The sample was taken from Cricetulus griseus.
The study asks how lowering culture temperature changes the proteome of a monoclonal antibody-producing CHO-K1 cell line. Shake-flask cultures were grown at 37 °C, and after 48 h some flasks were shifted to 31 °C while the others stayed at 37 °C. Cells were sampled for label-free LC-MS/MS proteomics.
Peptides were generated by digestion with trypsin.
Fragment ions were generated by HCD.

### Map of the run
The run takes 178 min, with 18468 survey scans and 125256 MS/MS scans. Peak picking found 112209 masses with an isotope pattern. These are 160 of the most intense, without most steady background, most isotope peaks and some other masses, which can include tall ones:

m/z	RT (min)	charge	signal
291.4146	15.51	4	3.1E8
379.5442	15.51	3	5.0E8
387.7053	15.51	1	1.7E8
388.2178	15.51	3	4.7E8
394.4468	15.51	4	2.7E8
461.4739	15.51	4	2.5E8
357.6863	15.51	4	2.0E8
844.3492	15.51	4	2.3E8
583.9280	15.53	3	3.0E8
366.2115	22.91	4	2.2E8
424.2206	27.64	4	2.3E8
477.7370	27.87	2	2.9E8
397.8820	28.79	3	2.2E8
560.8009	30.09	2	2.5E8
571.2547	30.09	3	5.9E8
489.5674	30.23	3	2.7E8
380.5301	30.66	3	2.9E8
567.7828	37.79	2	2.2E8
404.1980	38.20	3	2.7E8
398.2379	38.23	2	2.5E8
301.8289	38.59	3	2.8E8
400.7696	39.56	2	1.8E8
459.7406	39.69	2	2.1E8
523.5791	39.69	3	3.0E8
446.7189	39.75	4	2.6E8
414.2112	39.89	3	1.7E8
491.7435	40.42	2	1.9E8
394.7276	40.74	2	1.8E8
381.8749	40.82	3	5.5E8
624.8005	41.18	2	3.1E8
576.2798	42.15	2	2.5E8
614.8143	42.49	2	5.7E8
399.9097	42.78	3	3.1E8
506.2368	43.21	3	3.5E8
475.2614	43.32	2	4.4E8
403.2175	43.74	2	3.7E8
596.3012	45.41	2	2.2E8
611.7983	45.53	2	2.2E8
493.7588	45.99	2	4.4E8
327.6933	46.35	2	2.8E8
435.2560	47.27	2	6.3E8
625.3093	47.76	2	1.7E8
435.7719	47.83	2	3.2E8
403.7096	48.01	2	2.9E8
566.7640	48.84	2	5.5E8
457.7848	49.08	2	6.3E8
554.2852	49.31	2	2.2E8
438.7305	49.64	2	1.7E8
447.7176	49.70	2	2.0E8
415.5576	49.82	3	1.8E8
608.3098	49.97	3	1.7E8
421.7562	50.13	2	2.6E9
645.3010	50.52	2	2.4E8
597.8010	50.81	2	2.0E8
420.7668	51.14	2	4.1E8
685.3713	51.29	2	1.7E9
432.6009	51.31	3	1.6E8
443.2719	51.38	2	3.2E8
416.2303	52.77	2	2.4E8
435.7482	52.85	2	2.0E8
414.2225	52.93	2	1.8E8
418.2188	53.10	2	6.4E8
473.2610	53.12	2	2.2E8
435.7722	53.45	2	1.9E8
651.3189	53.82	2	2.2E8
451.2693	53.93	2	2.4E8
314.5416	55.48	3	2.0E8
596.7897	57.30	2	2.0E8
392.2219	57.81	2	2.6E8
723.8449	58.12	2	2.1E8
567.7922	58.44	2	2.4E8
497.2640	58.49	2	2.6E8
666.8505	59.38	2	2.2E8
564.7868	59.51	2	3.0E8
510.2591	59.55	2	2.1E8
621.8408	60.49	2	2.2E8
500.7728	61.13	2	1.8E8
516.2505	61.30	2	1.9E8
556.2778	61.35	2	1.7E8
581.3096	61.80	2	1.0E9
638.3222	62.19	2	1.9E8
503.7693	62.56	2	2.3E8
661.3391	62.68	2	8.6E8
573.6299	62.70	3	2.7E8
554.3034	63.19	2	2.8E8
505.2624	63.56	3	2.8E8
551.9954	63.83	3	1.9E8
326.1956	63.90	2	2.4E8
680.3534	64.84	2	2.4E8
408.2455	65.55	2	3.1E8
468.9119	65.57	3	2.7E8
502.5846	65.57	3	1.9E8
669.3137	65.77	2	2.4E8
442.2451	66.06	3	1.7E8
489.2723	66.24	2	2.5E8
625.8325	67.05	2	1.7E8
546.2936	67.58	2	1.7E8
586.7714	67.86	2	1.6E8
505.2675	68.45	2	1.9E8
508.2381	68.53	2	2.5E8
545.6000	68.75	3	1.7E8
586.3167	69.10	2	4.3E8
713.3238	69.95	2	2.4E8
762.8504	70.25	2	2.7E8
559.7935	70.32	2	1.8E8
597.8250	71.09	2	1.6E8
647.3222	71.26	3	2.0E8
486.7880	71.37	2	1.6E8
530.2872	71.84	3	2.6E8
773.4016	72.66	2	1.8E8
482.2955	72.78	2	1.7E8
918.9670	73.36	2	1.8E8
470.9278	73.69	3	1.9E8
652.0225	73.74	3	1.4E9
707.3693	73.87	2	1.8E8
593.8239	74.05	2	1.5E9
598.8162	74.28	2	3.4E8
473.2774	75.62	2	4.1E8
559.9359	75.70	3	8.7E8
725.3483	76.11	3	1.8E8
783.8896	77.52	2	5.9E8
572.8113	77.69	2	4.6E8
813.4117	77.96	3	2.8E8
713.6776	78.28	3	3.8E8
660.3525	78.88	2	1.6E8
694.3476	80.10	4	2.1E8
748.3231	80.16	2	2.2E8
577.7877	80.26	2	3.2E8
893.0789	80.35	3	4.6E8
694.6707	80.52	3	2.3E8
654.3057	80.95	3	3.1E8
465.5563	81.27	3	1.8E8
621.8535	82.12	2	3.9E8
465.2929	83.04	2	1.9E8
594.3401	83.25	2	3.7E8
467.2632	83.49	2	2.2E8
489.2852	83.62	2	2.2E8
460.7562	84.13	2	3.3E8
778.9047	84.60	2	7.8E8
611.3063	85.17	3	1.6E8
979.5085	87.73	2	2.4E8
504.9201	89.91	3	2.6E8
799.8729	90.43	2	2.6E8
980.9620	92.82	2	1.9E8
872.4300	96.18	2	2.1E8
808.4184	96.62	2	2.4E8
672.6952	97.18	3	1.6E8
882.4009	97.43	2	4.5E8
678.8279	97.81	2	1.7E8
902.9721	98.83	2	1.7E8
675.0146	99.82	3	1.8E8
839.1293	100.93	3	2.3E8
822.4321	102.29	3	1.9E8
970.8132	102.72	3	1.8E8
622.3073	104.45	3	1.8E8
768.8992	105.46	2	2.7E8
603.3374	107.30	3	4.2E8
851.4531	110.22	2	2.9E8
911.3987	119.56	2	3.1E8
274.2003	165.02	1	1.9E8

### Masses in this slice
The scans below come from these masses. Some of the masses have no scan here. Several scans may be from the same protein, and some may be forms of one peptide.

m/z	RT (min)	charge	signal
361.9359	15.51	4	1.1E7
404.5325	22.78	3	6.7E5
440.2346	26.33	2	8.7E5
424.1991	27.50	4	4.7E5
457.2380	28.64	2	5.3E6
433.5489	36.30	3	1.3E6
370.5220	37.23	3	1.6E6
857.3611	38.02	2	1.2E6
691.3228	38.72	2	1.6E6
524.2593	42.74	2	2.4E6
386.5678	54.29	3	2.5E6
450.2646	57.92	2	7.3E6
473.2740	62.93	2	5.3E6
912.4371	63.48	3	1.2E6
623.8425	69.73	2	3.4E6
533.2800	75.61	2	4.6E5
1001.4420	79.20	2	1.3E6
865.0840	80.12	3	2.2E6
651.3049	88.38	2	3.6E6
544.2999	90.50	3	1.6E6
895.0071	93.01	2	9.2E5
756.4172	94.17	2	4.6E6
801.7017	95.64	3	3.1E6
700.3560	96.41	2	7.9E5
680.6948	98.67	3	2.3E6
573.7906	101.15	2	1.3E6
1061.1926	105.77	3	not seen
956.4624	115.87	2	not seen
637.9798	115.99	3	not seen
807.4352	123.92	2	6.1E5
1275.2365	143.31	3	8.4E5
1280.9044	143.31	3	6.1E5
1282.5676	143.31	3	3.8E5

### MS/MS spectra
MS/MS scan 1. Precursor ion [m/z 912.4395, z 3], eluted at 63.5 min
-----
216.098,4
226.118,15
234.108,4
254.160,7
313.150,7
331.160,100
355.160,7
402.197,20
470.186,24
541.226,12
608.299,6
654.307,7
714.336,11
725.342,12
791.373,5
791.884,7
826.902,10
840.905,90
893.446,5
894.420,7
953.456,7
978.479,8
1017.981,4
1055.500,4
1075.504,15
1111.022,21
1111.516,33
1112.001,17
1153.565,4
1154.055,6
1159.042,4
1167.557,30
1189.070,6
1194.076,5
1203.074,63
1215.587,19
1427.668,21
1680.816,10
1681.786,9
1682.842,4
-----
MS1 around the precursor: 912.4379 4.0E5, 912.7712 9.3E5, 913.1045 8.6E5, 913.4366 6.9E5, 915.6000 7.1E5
Assignment: RPAAPSTPDNAHPDPGVPQEDALAPAGS [0.90]
Annotated peaks: 216.098 -> y3-H2O, 226.118 -> int. PQ, 234.108 -> y3, 254.160 -> b2, 313.150 -> y4-H2O, 331.160 -> y4, 355.160 -> int. PQE, 402.197 -> y5, 470.186 -> int. PQED, 541.226 -> int. PQEDA, 608.299 -> b12++, 654.307 -> int. PQEDAL, 714.336 -> b14++, 791.373 -> b16++, 840.905 -> b17++, 893.446 -> b9, 953.456 -> b19++, 1017.981 -> b20++, 1055.500 -> y11, 1075.504 -> b21++, 1111.022 -> b22++, 1111.516 -> b22++ 13C, 1159.042 -> b23-NH3++, 1167.557 -> b23++, 1194.076 -> b24-H2O++, 1203.074 -> b24++, 1215.587 -> b12, 1427.668 -> b14, 1680.816 -> b17

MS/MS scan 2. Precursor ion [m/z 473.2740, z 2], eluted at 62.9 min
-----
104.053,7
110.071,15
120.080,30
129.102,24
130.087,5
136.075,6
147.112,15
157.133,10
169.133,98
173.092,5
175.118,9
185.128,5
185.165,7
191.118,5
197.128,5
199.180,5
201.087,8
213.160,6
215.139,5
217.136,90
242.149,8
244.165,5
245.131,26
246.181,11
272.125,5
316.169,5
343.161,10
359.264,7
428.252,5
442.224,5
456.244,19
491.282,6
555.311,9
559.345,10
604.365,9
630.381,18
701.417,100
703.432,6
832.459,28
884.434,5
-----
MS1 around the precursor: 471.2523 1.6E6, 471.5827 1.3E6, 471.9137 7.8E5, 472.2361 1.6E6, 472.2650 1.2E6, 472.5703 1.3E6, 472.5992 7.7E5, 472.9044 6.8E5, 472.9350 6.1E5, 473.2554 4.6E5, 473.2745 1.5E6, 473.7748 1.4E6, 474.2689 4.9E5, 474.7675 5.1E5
Assignment: LMAAAELVK [0.99]
Annotated peaks: 104.053 -> immonium M, 129.102 -> y1-H2O, 130.087 -> y1-NH3, 147.112 -> y1, 173.092 -> int. AE-CO, 185.165 -> int. LV-CO, 201.087 -> int. AE, 213.160 -> int. LV, 217.136 -> a2, 245.131 -> b2, 246.181 -> y2, 272.125 -> int. AAE, 316.169 -> b3, 343.161 -> int. AAAE, 359.264 -> y3, 559.345 -> y5, 630.381 -> y6, 701.417 -> y7, 832.459 -> y8
Probably mixed in: GALVLGSSLK [z=2] - 242.149 -> b3, 491.282 -> y5, 604.365 -> y6, 703.432 -> y7

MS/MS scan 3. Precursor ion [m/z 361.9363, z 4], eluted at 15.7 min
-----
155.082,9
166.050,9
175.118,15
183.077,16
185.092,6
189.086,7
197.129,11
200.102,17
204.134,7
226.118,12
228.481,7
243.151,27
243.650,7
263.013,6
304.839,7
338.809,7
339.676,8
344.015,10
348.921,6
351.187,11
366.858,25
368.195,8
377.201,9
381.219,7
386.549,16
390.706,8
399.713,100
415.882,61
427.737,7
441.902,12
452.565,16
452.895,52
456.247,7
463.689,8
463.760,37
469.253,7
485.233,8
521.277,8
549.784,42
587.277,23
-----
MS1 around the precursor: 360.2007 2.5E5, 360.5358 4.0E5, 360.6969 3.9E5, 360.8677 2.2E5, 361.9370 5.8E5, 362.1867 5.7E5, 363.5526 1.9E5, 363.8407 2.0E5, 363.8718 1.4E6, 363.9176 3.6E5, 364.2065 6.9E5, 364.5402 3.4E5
Assignment: AQFGDKPSEGRPR [0.99]
Annotated peaks: 175.118 -> y1, 183.077 -> b2-NH3, 185.092 -> int. PS, 200.102 -> b2, 243.151 -> y4++, 351.187 -> y6++, 366.858 -> y10+++, 390.706 -> y7-H2O++, 399.713 -> y7++, 415.882 -> y11+++, 463.760 -> y8++, 521.277 -> y9++, 549.784 -> y10++

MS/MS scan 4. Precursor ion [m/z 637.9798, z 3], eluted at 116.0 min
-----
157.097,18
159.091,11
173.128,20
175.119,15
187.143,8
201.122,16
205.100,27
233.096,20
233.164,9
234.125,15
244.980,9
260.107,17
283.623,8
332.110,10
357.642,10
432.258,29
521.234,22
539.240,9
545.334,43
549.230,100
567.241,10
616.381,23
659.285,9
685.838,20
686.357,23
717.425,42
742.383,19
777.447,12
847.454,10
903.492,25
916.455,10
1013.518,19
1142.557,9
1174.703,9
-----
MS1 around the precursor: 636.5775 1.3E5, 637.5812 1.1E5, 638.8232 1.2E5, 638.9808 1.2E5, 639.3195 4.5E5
Assignment: TMMQFLEQGETALSVAR [0.90]
Annotated peaks: 175.119 -> y1, 205.100 -> a2, 233.096 -> b2, 432.258 -> y4, 616.381 -> y6, 717.425 -> y7, 903.492 -> y9

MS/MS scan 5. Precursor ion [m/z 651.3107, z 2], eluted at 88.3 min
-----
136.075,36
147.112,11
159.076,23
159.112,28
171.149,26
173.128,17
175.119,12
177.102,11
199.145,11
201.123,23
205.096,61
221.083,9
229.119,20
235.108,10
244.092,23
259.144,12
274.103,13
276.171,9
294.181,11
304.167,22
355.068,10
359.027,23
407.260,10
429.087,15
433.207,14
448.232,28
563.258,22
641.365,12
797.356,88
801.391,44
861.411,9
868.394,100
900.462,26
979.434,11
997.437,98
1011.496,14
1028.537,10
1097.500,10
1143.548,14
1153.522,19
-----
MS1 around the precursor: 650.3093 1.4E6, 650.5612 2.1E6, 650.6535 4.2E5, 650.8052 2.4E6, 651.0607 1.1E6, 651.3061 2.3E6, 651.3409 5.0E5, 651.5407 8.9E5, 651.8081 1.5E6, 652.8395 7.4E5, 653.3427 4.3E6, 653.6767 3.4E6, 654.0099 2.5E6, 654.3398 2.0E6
Assignment: SADQVC(cam)SFLFK [0.99]
Annotated peaks: 147.112 -> y1, 159.076 -> b2, 274.103 -> b3, 276.171 -> y2-H2O, 294.181 -> y2, 407.260 -> y3, 641.365 -> y5, 801.391 -> y6, 900.462 -> y7, 1011.496 -> y8-NH3, 1143.548 -> y9
Probably mixed in: FGVEAFSDC(cam)LR [z=2] - 175.119 -> y1, 205.096 -> b2, 304.167 -> b3, 433.207 -> b4, 448.232 -> y3, 563.258 -> y4, 797.356 -> y6, 868.394 -> y7, 997.437 -> y8, 1153.522 -> y10

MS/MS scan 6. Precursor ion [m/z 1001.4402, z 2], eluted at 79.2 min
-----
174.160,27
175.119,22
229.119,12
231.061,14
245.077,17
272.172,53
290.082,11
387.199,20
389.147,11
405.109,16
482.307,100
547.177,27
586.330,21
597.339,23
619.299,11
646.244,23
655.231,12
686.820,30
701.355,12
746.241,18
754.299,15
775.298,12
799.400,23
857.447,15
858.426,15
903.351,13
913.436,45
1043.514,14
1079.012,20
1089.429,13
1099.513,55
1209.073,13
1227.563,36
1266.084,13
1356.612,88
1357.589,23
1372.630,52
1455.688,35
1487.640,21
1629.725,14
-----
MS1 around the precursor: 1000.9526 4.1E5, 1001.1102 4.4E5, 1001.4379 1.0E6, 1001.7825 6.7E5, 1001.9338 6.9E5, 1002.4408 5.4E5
Assignment: AADC(cam)EVEQWNSDDPIPR [0.90]
Annotated peaks: 175.119 -> y1, 229.119 -> int. EV, 231.061 -> int. DD, 272.172 -> y2, 290.082 -> int. C(cam)E, 389.147 -> int. C(cam)EV, 405.109 -> int. DC(cam)E, 482.307 -> y4, 547.177 -> b5, 597.339 -> y5, 646.244 -> b6, 775.298 -> b7, 799.400 -> y7, 903.351 -> b8, 913.436 -> y8, 1089.429 -> b9, 1099.513 -> y9, 1227.563 -> y10, 1356.612 -> y11, 1455.688 -> y12

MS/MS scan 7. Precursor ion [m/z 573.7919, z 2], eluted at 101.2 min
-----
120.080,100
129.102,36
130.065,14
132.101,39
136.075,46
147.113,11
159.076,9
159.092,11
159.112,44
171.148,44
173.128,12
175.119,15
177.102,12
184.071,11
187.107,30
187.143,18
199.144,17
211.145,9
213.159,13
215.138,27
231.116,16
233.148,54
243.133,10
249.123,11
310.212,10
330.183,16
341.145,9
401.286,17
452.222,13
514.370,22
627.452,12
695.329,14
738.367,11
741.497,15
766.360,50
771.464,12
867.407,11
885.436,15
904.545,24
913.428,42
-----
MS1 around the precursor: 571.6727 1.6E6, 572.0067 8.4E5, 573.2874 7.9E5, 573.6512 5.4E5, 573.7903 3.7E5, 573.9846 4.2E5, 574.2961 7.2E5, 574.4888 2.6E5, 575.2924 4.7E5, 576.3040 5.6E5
Assignment: unknown

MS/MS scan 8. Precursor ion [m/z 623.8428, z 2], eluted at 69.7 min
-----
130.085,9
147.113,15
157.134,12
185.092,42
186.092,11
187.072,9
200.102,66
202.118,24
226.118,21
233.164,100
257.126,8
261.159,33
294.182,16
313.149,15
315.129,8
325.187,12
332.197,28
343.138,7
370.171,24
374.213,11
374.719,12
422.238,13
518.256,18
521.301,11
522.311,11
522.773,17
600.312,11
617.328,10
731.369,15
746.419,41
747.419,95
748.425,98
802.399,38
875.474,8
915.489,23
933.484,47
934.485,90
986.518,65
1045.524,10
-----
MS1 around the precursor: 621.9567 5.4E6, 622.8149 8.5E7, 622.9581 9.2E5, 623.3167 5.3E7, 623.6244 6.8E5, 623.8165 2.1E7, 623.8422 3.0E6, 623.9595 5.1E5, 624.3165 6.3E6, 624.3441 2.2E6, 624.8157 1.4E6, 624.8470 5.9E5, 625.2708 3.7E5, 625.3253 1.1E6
Assignment: FIALANVGNAEK [0.99]
Annotated peaks: 130.085 -> y1-NH3, 147.113 -> y1, 233.164 -> a2, 261.159 -> b2, 315.129 -> int. NAE, 332.197 -> b3, 518.256 -> y5, 617.328 -> y6, 731.369 -> y7, 802.399 -> y8, 915.489 -> y9, 986.518 -> y10

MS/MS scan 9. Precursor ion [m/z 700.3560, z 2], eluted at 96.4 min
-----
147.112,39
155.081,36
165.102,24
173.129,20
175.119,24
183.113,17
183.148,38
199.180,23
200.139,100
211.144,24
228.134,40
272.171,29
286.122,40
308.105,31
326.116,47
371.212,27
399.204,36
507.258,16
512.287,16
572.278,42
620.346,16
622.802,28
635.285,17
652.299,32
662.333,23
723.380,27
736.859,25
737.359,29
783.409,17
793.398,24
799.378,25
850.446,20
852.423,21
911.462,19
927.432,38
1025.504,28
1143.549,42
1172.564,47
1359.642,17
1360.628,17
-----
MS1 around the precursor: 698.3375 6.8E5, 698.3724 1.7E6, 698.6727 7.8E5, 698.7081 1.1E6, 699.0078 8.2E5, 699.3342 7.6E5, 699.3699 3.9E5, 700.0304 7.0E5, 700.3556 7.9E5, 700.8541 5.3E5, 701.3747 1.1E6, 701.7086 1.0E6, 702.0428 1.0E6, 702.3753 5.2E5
Assignment: NLFNQYLQMTK [0.99]
Annotated peaks: 147.112 -> y1, 200.139 -> a2, 228.134 -> b2, 507.258 -> y4, 620.346 -> y5, 783.409 -> y6, 911.462 -> y7, 1025.504 -> y8, 1172.564 -> y9

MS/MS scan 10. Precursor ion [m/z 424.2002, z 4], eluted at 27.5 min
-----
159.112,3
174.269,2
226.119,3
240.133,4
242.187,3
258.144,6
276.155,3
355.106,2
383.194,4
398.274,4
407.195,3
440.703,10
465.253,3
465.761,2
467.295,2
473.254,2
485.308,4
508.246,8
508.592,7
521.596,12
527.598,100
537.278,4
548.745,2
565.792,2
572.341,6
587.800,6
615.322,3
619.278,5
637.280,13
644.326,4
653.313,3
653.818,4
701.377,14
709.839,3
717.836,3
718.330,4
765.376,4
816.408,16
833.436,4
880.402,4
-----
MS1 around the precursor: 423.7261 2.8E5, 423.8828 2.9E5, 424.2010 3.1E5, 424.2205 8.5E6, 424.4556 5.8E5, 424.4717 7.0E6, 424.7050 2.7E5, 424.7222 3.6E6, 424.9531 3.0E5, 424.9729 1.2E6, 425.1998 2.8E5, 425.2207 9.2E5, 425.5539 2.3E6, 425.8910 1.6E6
Assignment: STAALPGSEDFKSEPAS [0.50]
Annotated peaks: 383.194 -> y7++, 440.703 -> y8++, 548.745 -> y10++, 717.836 -> y14++, 765.376 -> y7, 880.402 -> y8

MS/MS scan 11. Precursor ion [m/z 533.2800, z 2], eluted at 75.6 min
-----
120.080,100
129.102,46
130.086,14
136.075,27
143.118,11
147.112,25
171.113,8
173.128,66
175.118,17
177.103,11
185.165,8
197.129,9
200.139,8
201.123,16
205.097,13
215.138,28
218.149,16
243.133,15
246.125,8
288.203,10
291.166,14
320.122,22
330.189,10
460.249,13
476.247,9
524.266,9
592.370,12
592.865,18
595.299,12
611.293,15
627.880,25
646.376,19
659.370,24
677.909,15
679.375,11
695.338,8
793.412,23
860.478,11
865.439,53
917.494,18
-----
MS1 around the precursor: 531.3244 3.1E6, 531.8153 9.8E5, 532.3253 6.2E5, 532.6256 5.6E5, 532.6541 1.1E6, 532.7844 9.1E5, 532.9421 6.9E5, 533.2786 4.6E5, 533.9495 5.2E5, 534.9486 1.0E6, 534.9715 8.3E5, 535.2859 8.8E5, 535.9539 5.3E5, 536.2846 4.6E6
Assignment: SIGEYDILR [0.85]; alternatively FGDVLEISGK at M+1 [0.10]
More than one sequence is compatible with the scan.
Annotated peaks under the best match: 136.075 -> immonium Y, 173.128 -> a2, 175.118 -> y1, 201.123 -> b2, 288.203 -> y2, 679.375 -> y5, 865.439 -> y7

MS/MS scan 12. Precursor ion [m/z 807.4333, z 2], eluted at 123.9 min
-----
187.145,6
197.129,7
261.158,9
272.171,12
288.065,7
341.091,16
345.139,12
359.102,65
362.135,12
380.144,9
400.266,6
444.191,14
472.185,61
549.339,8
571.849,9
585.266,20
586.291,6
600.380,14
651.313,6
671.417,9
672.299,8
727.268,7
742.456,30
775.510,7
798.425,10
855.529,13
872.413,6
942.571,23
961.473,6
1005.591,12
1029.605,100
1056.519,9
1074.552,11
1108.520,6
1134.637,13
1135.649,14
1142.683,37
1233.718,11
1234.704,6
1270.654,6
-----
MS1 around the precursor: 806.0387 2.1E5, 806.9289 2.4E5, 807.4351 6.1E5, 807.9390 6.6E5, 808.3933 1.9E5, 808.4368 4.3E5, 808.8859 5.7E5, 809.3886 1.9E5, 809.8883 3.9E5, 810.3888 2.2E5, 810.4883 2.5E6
Assignment: C(pyrocam)GSALISSLAASLKPR [0.70]
Annotated peaks: 272.171 -> y2, 288.065 -> b3, 341.091 -> b4-H2O, 359.102 -> b4, 400.266 -> y3, 444.191 -> a5, 472.185 -> b5, 571.849 -> y11++, 585.266 -> b6, 600.380 -> y5, 671.417 -> y6, 672.299 -> b7, 742.456 -> y7, 798.425 -> prec-H2O++, 855.529 -> y8, 872.413 -> b9, 942.571 -> y9, 1029.605 -> y10, 1142.683 -> y11

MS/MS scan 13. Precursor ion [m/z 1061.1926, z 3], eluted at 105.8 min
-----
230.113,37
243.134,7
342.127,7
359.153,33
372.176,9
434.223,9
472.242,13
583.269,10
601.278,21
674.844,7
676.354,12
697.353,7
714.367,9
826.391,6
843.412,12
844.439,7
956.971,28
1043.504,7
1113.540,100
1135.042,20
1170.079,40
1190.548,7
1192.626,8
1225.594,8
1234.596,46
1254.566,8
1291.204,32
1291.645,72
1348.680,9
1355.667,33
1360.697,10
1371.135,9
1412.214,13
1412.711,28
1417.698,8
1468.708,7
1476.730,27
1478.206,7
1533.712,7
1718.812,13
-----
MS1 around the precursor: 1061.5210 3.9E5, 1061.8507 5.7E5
Assignment: TQELEIELPSEPRPNEEC(cam)LQILESAEK [0.90]
Annotated peaks: 230.113 -> b2, 243.134 -> int. EL, 342.127 -> b3-NH3, 359.153 -> b3, 372.176 -> int. ELE, 434.223 -> y4, 472.242 -> b4, 583.269 -> b5-H2O, 601.278 -> b5, 676.354 -> y6, 697.353 -> b6-NH3, 714.367 -> b6, 826.391 -> b7-NH3, 843.412 -> b7, 956.971 -> y16++, 1113.540 -> y19++, 1170.079 -> y20++, 1225.594 -> y21-H2O++, 1234.596 -> y21++, 1348.680 -> b12-H2O, 1355.667 -> y23++, 1412.214 -> y24++, 1412.711 -> y24++ 13C, 1476.730 -> y25++

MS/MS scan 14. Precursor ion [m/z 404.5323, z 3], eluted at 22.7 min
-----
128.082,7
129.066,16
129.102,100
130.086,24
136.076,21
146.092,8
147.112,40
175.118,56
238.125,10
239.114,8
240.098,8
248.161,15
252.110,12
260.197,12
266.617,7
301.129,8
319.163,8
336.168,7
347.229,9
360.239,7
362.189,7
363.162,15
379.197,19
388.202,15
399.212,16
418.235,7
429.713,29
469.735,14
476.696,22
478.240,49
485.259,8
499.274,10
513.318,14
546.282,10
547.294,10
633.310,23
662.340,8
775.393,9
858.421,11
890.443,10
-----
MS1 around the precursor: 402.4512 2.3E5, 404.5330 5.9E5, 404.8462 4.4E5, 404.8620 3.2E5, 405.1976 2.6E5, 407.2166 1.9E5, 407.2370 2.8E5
Assignment: QQPPQSFSHR [0.99]
Annotated peaks: 175.118 -> y1, 239.114 -> b2-H2O, 240.098 -> b2-NH3, 319.163 -> y8+++, 336.168 -> b3-H2O, 399.212 -> y3, 429.713 -> y7++, 469.735 -> y8-NH3++, 478.240 -> y8++, 546.282 -> y4, 633.310 -> y5, 858.421 -> y7

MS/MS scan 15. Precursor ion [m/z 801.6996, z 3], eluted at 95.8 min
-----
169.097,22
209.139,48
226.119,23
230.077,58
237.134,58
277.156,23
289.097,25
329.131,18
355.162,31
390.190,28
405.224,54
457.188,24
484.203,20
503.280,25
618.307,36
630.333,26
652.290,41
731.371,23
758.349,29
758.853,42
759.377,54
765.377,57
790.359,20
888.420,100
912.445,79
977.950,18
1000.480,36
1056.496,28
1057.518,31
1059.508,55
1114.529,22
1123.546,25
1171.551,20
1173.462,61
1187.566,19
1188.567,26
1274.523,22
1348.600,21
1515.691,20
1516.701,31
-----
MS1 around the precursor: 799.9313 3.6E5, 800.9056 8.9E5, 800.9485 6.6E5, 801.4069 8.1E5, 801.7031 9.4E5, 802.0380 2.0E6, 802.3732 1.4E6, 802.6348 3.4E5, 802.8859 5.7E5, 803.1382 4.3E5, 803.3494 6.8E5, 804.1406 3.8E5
Assignment: HVPAPQEEPAC(cam)QFFFDLNEK [0.90]
Annotated peaks: 169.097 -> int. PA, 209.139 -> a2, 226.119 -> int. PQ, 237.134 -> b2, 289.097 -> int. C(cam)Q, 355.162 -> int. PQE, 405.224 -> b4, 457.188 -> int. PAC(cam)Q, 484.203 -> int. PQEE, 503.280 -> y4, 618.307 -> y5, 630.333 -> b6, 652.290 -> int. PAPQEE, 758.349 -> y12++, 758.853 -> y12++ 13C, 759.377 -> b7, 765.377 -> y6, 888.420 -> b8, 912.445 -> y7, 1059.508 -> y8, 1187.566 -> y9, 1188.567 -> y9 13C, 1515.691 -> y12, 1516.701 -> y12 13C

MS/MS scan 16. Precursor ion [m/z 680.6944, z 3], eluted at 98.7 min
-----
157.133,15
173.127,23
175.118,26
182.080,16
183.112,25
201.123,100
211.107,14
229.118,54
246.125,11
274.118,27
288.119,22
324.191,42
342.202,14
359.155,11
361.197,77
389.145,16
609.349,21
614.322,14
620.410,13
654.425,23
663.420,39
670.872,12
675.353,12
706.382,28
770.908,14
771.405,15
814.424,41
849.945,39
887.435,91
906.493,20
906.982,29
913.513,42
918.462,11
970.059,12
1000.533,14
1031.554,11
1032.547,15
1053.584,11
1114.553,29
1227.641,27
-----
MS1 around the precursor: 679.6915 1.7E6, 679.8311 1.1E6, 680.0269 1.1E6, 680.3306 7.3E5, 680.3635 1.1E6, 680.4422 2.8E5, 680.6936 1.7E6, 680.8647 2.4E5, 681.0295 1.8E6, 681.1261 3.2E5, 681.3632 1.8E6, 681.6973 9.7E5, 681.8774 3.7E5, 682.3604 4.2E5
Assignment: EVLASEAILNIPDKADWR [0.99]
Annotated peaks: 175.118 -> y1, 201.123 -> a2, 211.107 -> b2-H2O, 229.118 -> b2, 288.119 -> int. ASE, 324.191 -> b3-H2O, 342.202 -> b3, 359.155 -> int. ASEA, 361.197 -> y2, 614.322 -> y10++, 670.872 -> y11++, 675.353 -> y5, 706.382 -> y12++, 770.908 -> y13++, 771.405 -> y13++ 13C, 814.424 -> y14++, 849.945 -> y15++, 887.435 -> y7, 906.493 -> y16++, 1000.533 -> y8, 1114.553 -> y9, 1227.641 -> y10

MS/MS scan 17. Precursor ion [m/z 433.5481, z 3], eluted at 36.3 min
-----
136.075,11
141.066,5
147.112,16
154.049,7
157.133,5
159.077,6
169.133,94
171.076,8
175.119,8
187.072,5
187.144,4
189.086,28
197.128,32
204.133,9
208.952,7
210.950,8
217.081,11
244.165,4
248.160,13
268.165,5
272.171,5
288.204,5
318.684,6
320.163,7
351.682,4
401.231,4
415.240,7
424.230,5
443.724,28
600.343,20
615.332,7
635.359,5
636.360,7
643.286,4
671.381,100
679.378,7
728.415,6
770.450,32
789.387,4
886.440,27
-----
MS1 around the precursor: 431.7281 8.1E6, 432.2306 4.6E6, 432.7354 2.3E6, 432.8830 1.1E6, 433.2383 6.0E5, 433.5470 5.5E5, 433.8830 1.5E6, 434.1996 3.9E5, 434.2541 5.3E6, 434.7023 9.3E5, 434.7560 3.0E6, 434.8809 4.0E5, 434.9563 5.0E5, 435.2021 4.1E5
Assignment: SEPVPSHSFSPK [0.99]
Annotated peaks: 147.112 -> y1, 189.086 -> a2, 217.081 -> b2, 244.165 -> y2, 351.682 -> y6++, 443.724 -> y8++, 643.286 -> int. PSHSFS, 789.387 -> y7, 886.440 -> y8

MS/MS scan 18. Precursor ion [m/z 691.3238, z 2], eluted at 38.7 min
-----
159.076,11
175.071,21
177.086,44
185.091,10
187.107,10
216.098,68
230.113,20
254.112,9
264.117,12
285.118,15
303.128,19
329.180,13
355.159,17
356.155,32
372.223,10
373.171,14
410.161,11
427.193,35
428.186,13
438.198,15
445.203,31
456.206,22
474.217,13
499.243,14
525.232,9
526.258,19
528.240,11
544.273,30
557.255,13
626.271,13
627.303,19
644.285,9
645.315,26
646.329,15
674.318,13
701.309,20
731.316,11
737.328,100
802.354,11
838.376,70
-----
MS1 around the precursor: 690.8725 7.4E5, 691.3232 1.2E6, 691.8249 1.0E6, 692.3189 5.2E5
Assignment: SQSAAVTPSSTTSSA [0.99]
Annotated peaks: 159.076 -> y2-H2O, 175.071 -> int. SS, 177.086 -> y2, 185.091 -> int. PS, 216.098 -> b2, 230.113 -> int. SAA, 264.117 -> y3, 285.118 -> b3-H2O, 303.128 -> b3, 329.180 -> int. SAAV, 356.155 -> b4-H2O, 373.171 -> int. TPSS, 427.193 -> b5-H2O, 445.203 -> b5, 474.217 -> int. PSSTT, 526.258 -> b6-H2O, 544.273 -> b6, 627.303 -> b7-H2O, 645.315 -> b7, 737.328 -> y8, 838.376 -> y9

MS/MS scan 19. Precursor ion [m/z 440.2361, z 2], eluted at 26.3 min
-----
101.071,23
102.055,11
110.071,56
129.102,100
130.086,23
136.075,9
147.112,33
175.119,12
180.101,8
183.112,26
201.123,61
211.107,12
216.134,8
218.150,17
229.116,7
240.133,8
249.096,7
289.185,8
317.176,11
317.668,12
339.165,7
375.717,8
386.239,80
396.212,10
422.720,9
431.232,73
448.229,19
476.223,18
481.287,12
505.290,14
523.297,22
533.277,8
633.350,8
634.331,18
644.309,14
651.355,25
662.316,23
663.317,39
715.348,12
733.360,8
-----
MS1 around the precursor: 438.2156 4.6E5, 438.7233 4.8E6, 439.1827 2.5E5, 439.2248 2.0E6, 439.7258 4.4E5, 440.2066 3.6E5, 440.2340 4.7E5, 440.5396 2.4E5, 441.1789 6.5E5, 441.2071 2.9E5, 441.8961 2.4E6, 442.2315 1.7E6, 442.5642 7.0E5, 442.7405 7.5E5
Assignment: KEKMTSR [0.40]; alternatively EKM(ox)KEAK [0.10]
More than one sequence is compatible with the scan.
Annotated peaks under the best match: 102.055 -> immonium E, 175.119 -> y1, 240.133 -> b2-H2O, 386.239 -> b3, 431.232 -> prec-H2O++, 476.223 -> y4-H2O, 733.360 -> y6-H2O

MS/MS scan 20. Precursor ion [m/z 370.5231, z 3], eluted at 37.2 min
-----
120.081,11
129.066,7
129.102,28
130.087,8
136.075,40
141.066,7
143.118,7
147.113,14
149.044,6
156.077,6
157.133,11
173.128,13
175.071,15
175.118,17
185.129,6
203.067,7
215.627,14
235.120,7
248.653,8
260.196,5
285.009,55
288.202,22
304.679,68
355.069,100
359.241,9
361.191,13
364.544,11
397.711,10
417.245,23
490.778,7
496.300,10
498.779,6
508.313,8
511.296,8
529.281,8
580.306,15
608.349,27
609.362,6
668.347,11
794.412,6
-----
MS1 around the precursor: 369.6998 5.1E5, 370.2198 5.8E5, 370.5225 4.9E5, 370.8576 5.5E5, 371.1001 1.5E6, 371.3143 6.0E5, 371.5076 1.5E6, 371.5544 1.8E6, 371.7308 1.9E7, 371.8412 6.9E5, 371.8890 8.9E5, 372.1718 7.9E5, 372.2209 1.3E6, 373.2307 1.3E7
Assignment: DSIADPHNLK [0.99]
Annotated peaks: 129.102 -> y1-H2O, 130.087 -> y1-NH3, 147.113 -> y1, 175.071 -> a2, 203.067 -> b2, 260.196 -> y2, 304.679 -> y5++, 397.711 -> y7++, 511.296 -> y4, 608.349 -> y5, 794.412 -> y7
Probably mixed in: KMTPAYEIR [z=3] - 175.118 -> y1, 288.202 -> y2, 361.191 -> b3, 417.245 -> y3, 529.281 -> b5, 580.306 -> y4

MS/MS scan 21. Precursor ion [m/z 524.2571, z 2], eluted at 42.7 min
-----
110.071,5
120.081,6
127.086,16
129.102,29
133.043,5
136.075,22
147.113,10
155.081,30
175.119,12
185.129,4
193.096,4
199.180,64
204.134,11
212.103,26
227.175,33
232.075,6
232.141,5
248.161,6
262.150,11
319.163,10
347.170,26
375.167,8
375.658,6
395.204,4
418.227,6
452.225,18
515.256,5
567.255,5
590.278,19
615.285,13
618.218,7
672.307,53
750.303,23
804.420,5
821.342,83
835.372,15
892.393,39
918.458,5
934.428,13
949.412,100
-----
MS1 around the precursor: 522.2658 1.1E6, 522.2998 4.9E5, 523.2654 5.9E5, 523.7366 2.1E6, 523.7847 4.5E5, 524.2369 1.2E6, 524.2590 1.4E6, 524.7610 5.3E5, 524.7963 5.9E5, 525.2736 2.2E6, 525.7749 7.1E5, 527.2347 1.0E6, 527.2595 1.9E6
Assignment: LLAC(cam)GDVDGK [0.99]
Annotated peaks: 129.102 -> y1-H2O, 133.043 -> immonium C(cam), 147.113 -> y1, 199.180 -> a2, 204.134 -> y2, 227.175 -> b2, 319.163 -> y3, 375.658 -> y7++, 418.227 -> y4, 515.256 -> b5, 590.278 -> y6, 750.303 -> y7, 821.342 -> y8, 934.428 -> y9

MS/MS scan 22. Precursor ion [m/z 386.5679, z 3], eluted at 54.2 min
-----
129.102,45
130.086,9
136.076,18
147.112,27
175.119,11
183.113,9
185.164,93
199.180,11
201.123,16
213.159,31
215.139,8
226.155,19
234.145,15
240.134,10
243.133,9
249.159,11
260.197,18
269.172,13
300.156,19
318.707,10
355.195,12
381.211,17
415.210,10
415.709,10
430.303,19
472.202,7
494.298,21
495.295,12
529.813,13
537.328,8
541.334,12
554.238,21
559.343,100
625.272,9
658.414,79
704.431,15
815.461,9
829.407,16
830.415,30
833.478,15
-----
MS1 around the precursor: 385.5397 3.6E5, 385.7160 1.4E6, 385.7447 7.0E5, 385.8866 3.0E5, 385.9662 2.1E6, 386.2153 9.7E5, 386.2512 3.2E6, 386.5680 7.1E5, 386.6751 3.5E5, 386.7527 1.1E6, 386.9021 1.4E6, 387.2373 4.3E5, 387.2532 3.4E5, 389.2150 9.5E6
Assignment: VPKEPIIFSK [0.99]
Annotated peaks: 129.102 -> y1-H2O, 130.086 -> y1-NH3, 147.112 -> y1, 234.145 -> y2, 381.211 -> y3, 494.298 -> y4, 529.813 -> y9++, 704.431 -> y6, 815.461 -> y7-H2O, 833.478 -> y7

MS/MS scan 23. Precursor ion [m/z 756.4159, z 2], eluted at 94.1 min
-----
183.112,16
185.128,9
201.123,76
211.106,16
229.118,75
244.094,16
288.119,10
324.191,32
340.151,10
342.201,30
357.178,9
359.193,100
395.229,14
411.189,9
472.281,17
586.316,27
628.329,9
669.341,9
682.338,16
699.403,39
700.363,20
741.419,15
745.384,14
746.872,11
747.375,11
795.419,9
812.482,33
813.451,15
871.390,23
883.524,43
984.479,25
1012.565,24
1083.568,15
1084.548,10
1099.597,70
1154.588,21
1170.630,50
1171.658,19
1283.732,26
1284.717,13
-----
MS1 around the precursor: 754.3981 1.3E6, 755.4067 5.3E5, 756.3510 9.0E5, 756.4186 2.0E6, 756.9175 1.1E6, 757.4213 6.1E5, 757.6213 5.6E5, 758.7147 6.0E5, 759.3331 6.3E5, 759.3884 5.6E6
Compared with scan 16, this peptide measures about 528.24 Da lighter. Recurring here: scan 16's b2 and b3. Moved by the same mass: that scan's y7 to 359.193 (y3 here), y8 to 472.281 (y4 here), y9 to 586.316 (y5 here), y10 to 699.403 (y6 here).
Assignment: EVLASEAILNIPDK [0.99]
Annotated peaks: 185.128 -> int. LA, 201.123 -> a2, 211.106 -> b2-H2O, 229.118 -> b2, 288.119 -> int. ASE, 324.191 -> b3-H2O, 342.201 -> b3, 359.193 -> y3, 395.229 -> b4-H2O, 472.281 -> y4, 586.316 -> y5, 682.338 -> b7-H2O, 699.403 -> y6, 700.363 -> b7, 795.419 -> b8-H2O, 812.482 -> y7, 883.524 -> y8, 1012.565 -> y9, 1099.597 -> y10, 1170.630 -> y11, 1283.732 -> y12

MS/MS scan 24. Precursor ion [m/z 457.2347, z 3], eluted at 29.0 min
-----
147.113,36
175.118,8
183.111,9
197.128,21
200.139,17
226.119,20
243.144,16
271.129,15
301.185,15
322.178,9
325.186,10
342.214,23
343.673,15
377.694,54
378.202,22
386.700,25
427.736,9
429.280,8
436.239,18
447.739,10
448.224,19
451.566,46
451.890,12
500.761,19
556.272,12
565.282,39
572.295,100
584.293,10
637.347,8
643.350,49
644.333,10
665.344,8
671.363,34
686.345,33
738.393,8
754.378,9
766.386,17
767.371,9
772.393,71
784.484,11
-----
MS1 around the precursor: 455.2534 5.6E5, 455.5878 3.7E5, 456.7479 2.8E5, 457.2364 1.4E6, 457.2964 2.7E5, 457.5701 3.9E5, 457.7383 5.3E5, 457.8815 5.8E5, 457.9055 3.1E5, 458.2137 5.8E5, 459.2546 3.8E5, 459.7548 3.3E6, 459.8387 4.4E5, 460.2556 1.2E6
Assignment: no peptide assigned

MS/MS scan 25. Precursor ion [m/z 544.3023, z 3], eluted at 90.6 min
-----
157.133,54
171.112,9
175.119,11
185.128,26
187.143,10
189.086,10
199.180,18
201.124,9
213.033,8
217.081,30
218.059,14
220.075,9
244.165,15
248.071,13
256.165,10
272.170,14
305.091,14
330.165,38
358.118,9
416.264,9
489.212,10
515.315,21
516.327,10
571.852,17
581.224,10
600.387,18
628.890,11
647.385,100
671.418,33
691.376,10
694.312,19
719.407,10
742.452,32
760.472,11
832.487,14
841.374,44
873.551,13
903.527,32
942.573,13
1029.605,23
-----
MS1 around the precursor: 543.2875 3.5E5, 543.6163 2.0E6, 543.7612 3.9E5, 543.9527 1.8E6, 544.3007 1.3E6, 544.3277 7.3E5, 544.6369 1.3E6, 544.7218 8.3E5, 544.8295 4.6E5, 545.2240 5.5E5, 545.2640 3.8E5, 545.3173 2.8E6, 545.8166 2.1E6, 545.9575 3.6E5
Assignment: C(cam)GSALISSLAASLKPR [0.99]
Annotated peaks: 175.119 -> y1, 218.059 -> b2, 256.165 -> int. LAA, 272.170 -> y2, 305.091 -> b3, 358.118 -> b4-H2O, 489.212 -> b5, 571.852 -> y11++, 600.387 -> y5, 671.418 -> y6, 742.452 -> y7, 942.573 -> y9, 1029.605 -> y10

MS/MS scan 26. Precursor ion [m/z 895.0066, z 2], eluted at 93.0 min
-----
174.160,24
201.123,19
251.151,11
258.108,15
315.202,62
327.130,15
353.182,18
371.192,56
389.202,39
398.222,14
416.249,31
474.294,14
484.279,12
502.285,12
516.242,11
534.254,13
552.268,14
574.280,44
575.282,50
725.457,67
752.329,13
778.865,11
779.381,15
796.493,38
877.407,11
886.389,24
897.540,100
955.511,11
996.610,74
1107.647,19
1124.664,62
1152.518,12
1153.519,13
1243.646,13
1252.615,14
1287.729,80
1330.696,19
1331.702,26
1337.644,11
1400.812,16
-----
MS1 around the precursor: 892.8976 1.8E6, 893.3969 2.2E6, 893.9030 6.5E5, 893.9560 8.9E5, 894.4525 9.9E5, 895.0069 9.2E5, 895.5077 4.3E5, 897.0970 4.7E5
Assignment: ISSTLYQVTAPVLTPAK [0.99]
Annotated peaks: 201.123 -> b2, 315.202 -> y3, 371.192 -> b4-H2O, 389.202 -> b4, 416.249 -> y4, 474.294 -> a5, 484.279 -> b5-H2O, 502.285 -> b5, 725.457 -> y7, 796.493 -> y8, 897.540 -> y9, 996.610 -> y10, 1107.647 -> y11-NH3, 1124.664 -> y11, 1243.646 -> b12-NH3, 1287.729 -> y12, 1400.812 -> y13

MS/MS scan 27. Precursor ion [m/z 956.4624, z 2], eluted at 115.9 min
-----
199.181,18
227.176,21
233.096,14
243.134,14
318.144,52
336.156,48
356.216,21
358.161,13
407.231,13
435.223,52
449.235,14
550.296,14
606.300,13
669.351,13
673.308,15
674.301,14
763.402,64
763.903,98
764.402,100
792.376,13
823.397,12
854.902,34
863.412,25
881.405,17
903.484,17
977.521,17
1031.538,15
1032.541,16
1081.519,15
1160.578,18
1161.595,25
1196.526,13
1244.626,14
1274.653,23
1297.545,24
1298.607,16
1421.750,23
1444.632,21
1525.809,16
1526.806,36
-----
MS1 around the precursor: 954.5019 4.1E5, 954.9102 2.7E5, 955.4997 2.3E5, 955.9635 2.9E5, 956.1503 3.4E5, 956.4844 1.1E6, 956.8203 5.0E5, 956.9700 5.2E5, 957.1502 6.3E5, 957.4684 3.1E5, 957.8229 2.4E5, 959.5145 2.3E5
Assignment: TMMQFLEQGETALSVAR [0.90]
Annotated peaks: 233.096 -> b2, 881.405 -> b7, 903.484 -> y9, 1031.538 -> y10, 1032.541 -> y10 13C, 1160.578 -> y11
Probably mixed in: IQENALPMMLAEPPQNLIAQSQSGTGK [z=3] - 449.235 -> y5, 669.351 -> b6, 792.376 -> y8, 863.412 -> y9

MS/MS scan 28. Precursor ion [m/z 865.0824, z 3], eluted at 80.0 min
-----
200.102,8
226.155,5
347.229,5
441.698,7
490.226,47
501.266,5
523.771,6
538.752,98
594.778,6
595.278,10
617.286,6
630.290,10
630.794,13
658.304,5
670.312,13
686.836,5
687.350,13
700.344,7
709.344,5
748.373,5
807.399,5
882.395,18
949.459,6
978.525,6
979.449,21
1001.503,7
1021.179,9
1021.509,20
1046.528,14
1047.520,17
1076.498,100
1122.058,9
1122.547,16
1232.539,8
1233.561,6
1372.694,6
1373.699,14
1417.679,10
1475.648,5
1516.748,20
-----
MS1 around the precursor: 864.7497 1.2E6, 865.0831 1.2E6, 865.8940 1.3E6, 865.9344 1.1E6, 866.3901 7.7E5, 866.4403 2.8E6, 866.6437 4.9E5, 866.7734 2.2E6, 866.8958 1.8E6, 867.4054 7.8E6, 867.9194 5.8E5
Assignment: no peptide assigned

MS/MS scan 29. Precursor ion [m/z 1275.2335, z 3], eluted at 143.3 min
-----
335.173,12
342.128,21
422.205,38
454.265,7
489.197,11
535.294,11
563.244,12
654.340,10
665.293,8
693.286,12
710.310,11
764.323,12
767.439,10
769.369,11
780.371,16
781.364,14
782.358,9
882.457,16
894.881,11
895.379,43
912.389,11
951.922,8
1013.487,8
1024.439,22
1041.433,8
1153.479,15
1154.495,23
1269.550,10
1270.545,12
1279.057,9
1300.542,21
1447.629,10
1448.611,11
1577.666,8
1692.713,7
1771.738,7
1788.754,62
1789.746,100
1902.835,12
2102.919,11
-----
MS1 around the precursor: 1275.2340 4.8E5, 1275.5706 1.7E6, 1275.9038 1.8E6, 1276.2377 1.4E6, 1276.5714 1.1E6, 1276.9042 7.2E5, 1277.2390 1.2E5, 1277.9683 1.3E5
Assignment: GYDNLFAMEIDPSLGVAELPDEFFEEDNMLSMGK [0.90]
Annotated peaks: 335.173 -> y3, 342.128 -> int. PDE, 422.205 -> y4, 454.265 -> int. PSLGV, 489.197 -> int. MEID, 535.294 -> y5, 563.244 -> b5, 693.286 -> b6-NH3, 710.310 -> b6, 764.323 -> b7-NH3, 780.371 -> y7, 894.881 -> y15++, 912.389 -> b8, 1024.439 -> y9, 1041.433 -> b9, 1153.479 -> y10, 1269.550 -> b11, 1270.545 -> b11 13C, 1300.542 -> y11, 1447.629 -> y12, 1771.738 -> y15-NH3, 1788.754 -> y15, 1789.746 -> y15 13C

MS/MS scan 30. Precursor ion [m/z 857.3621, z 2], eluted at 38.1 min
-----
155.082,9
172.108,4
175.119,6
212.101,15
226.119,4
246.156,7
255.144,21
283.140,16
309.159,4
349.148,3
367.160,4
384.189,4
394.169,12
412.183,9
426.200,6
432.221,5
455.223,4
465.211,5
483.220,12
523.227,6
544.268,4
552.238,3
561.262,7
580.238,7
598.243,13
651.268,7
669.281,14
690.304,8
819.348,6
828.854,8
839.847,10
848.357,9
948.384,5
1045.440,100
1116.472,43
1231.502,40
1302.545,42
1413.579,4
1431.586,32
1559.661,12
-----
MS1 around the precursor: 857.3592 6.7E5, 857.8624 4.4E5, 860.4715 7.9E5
Assignment: GPGAEADAPEEEEGEAR [0.99]
Annotated peaks: 155.082 -> b2, 175.119 -> y1, 212.101 -> b3, 226.119 -> int. PGA, 246.156 -> y2, 255.144 -> a4, 283.140 -> b4, 384.189 -> a5, 394.169 -> b5-H2O, 412.183 -> b5, 426.200 -> int. PGAEA, 432.221 -> y4, 455.223 -> a6, 465.211 -> b6-H2O, 483.220 -> b6, 523.227 -> y9++, 561.262 -> y5, 580.238 -> b7-H2O, 598.243 -> b7, 651.268 -> b8-H2O, 669.281 -> b8, 690.304 -> y6, 819.348 -> y7, 828.854 -> y16++, 848.357 -> prec-H2O++, 948.384 -> y8, 1045.440 -> y9, 1116.472 -> y10, 1231.502 -> y11, 1302.545 -> y12, 1413.579 -> y13-H2O, 1431.586 -> y13, 1559.661 -> y15

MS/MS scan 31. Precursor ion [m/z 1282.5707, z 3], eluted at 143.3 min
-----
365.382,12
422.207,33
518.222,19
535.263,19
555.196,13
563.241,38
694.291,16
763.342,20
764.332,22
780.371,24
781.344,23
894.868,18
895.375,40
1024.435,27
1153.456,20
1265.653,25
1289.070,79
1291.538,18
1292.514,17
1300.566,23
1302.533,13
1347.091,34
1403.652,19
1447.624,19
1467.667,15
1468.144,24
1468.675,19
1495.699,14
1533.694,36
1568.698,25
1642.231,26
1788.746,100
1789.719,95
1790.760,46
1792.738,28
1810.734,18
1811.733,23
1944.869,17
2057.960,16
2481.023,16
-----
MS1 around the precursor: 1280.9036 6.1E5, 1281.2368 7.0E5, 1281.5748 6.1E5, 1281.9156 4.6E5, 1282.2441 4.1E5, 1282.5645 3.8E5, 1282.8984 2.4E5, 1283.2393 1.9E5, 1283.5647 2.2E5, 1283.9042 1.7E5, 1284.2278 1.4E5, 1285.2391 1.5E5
Assignment: GYDNLFAMEIDPSLGVAELPDEFFEEDNMLSMGK, carrying a sodium ion in place of a proton (+21.982 Da) at an undetermined site [0.40]
Annotated peaks: 422.207 -> y4, 563.241 -> b5, 763.342 -> b7-H2O, 764.332 -> b7-NH3, 780.371 -> y7, 781.344 -> b7, 894.868 -> y15++, 895.375 -> b8-NH3, 1024.435 -> y9, 1289.070 -> y23++, 1300.566 -> y11, 1447.624 -> y12, 1467.667 -> y26++, 1568.698 -> y28++, 1642.231 -> y29++, 1788.746 -> y15, 1944.869 -> b18, 2057.960 -> b19

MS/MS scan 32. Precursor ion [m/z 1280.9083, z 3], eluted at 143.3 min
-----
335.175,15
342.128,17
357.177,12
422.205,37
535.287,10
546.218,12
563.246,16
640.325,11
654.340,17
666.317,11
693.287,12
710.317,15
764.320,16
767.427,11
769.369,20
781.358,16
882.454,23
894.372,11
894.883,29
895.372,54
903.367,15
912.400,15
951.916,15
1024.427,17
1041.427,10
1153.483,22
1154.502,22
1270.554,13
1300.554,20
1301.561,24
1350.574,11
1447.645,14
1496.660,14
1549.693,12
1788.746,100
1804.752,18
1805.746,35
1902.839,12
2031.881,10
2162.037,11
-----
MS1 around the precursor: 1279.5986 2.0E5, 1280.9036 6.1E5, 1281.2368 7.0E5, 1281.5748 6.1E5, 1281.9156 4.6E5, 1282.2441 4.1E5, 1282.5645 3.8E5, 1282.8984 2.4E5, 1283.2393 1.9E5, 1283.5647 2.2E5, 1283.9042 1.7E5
Assignment: GYDNLFAMEIDP(ox)SLGVAELPDEFFEEDNMLSMGK at M+1 [0.90]
Annotated peaks: 335.175 -> y3, 342.128 -> int. PDE, 357.177 -> int. GVAE, 422.205 -> y4, 535.287 -> y5, 546.218 -> b5-NH3, 563.246 -> b5, 693.287 -> b6-NH3, 710.317 -> b6, 764.320 -> b7-NH3, 781.358 -> b7, 894.372 -> b8-H2O, 894.883 -> y15++, 895.372 -> b8-NH3, 912.400 -> b8, 1024.427 -> y9, 1041.427 -> b9, 1153.483 -> y10, 1154.502 -> b10, 1300.554 -> y11, 1301.561 -> y11 13C, 1447.645 -> y12, 1788.746 -> y15

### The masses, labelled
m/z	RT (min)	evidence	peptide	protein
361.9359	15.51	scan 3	AQFGDKPSEGRPR	Polr2e
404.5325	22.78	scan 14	QQPPQSFSHR	Coq9
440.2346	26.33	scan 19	KEKMTSR (only a guess)	Nrip1, if the peptide is right
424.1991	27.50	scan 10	STAALPGSEDFKSEPAS (only a guess)	Nrip1, if the peptide is right
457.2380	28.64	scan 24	unknown	-
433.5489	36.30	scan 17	SEPVPSHSFSPK	Cwf19l1
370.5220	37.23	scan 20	DSIADPHNLK	Oxaloacetate tautomerase FAHD2A, mitochondrial (G3H030)
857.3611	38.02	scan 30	GPGAEADAPEEEEGEAR	Atpaf1
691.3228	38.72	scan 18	SQSAAVTPSSTTSSA	Adrm1
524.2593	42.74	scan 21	LLAC(cam)GDVDGK	Cwf19l1
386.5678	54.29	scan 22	VPKEPIIFSK	Oxaloacetate tautomerase FAHD2A, mitochondrial (G3H030)
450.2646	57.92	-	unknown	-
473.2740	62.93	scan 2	LMAAAELVK	Cwf19l1
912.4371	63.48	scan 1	RPAAPSTPDNAHPDPGVPQEDALAPAGS	Transmembrane protein 259 (A0A8C2QLP8)
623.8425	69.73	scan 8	FIALANVGNAEK	Cwf19l1
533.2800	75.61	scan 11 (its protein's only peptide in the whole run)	SIGEYDILR	Prkdc (rests on one peptide)
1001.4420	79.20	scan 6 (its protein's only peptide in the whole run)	AADC(cam)EVEQWNSDDPIPR	Grhpr (rests on one peptide)
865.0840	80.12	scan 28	unknown	-
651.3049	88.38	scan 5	SADQVC(cam)SFLFK	E3 ubiquitin-protein ligase RNF113A (G3HNI2)
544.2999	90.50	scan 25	C(cam)GSALISSLAASLKPR	Cwf19l1
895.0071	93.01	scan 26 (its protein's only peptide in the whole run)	ISSTLYQVTAPVLTPAK	Krtcap2 (rests on one peptide)
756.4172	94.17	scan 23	EVLASEAILNIPDK	Cwf19l1
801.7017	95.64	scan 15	HVPAPQEEPAC(cam)QFFFDLNEK	Cwf19l1
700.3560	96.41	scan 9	NLFNQYLQMTK	Hdhd5
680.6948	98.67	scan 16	EVLASEAILNIPDKADWR	Cwf19l1
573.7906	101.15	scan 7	unknown	-
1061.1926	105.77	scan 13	TQELEIELPSEPRPNEEC(cam)LQILESAEK	HMGCR
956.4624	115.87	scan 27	TMMQFLEQGETALSVAR	Oxaloacetate tautomerase FAHD2A, mitochondrial (G3H030)
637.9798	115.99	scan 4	TMMQFLEQGETALSVAR	Oxaloacetate tautomerase FAHD2A, mitochondrial (G3H030)
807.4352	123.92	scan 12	C(pyrocam)GSALISSLAASLKPR (uncertain)	Cwf19l1, if the peptide is right
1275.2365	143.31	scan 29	GYDNLFAMEIDPSLGVAELPDEFFEEDNMLSMGK	ASNA1
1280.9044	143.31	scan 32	GYDNLFAMEIDP(ox)SLGVAELPDEFFEEDNMLSMGK at M+1	ASNA1
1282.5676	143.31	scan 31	GYDNLFAMEIDPSLGVAELPDEFFEEDNMLSMGK + a sodium ion in place of a proton (+21.982 Da) (site open) (only a guess)	ASNA1, if the peptide is right

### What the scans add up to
- Scans 2, 8, 15, 16, 17, 21, 23 and 25: 8 peptides of CWF19-like protein 1 (Cwf19l1, A0A061IHC6). These scans cover residues 8-17, 120-131, 176-191, 223-234, 248-256, 278-297 and 491-508 of its 537 residues. Scan 12 may belong here too.
- Scans 4, 20, 22 and 27: 3 peptides of Oxaloacetate tautomerase FAHD2A, mitochondrial (I79_003478, G3H030). These scans cover residues 39-55, 100-109 and 199-208 of its 288 residues.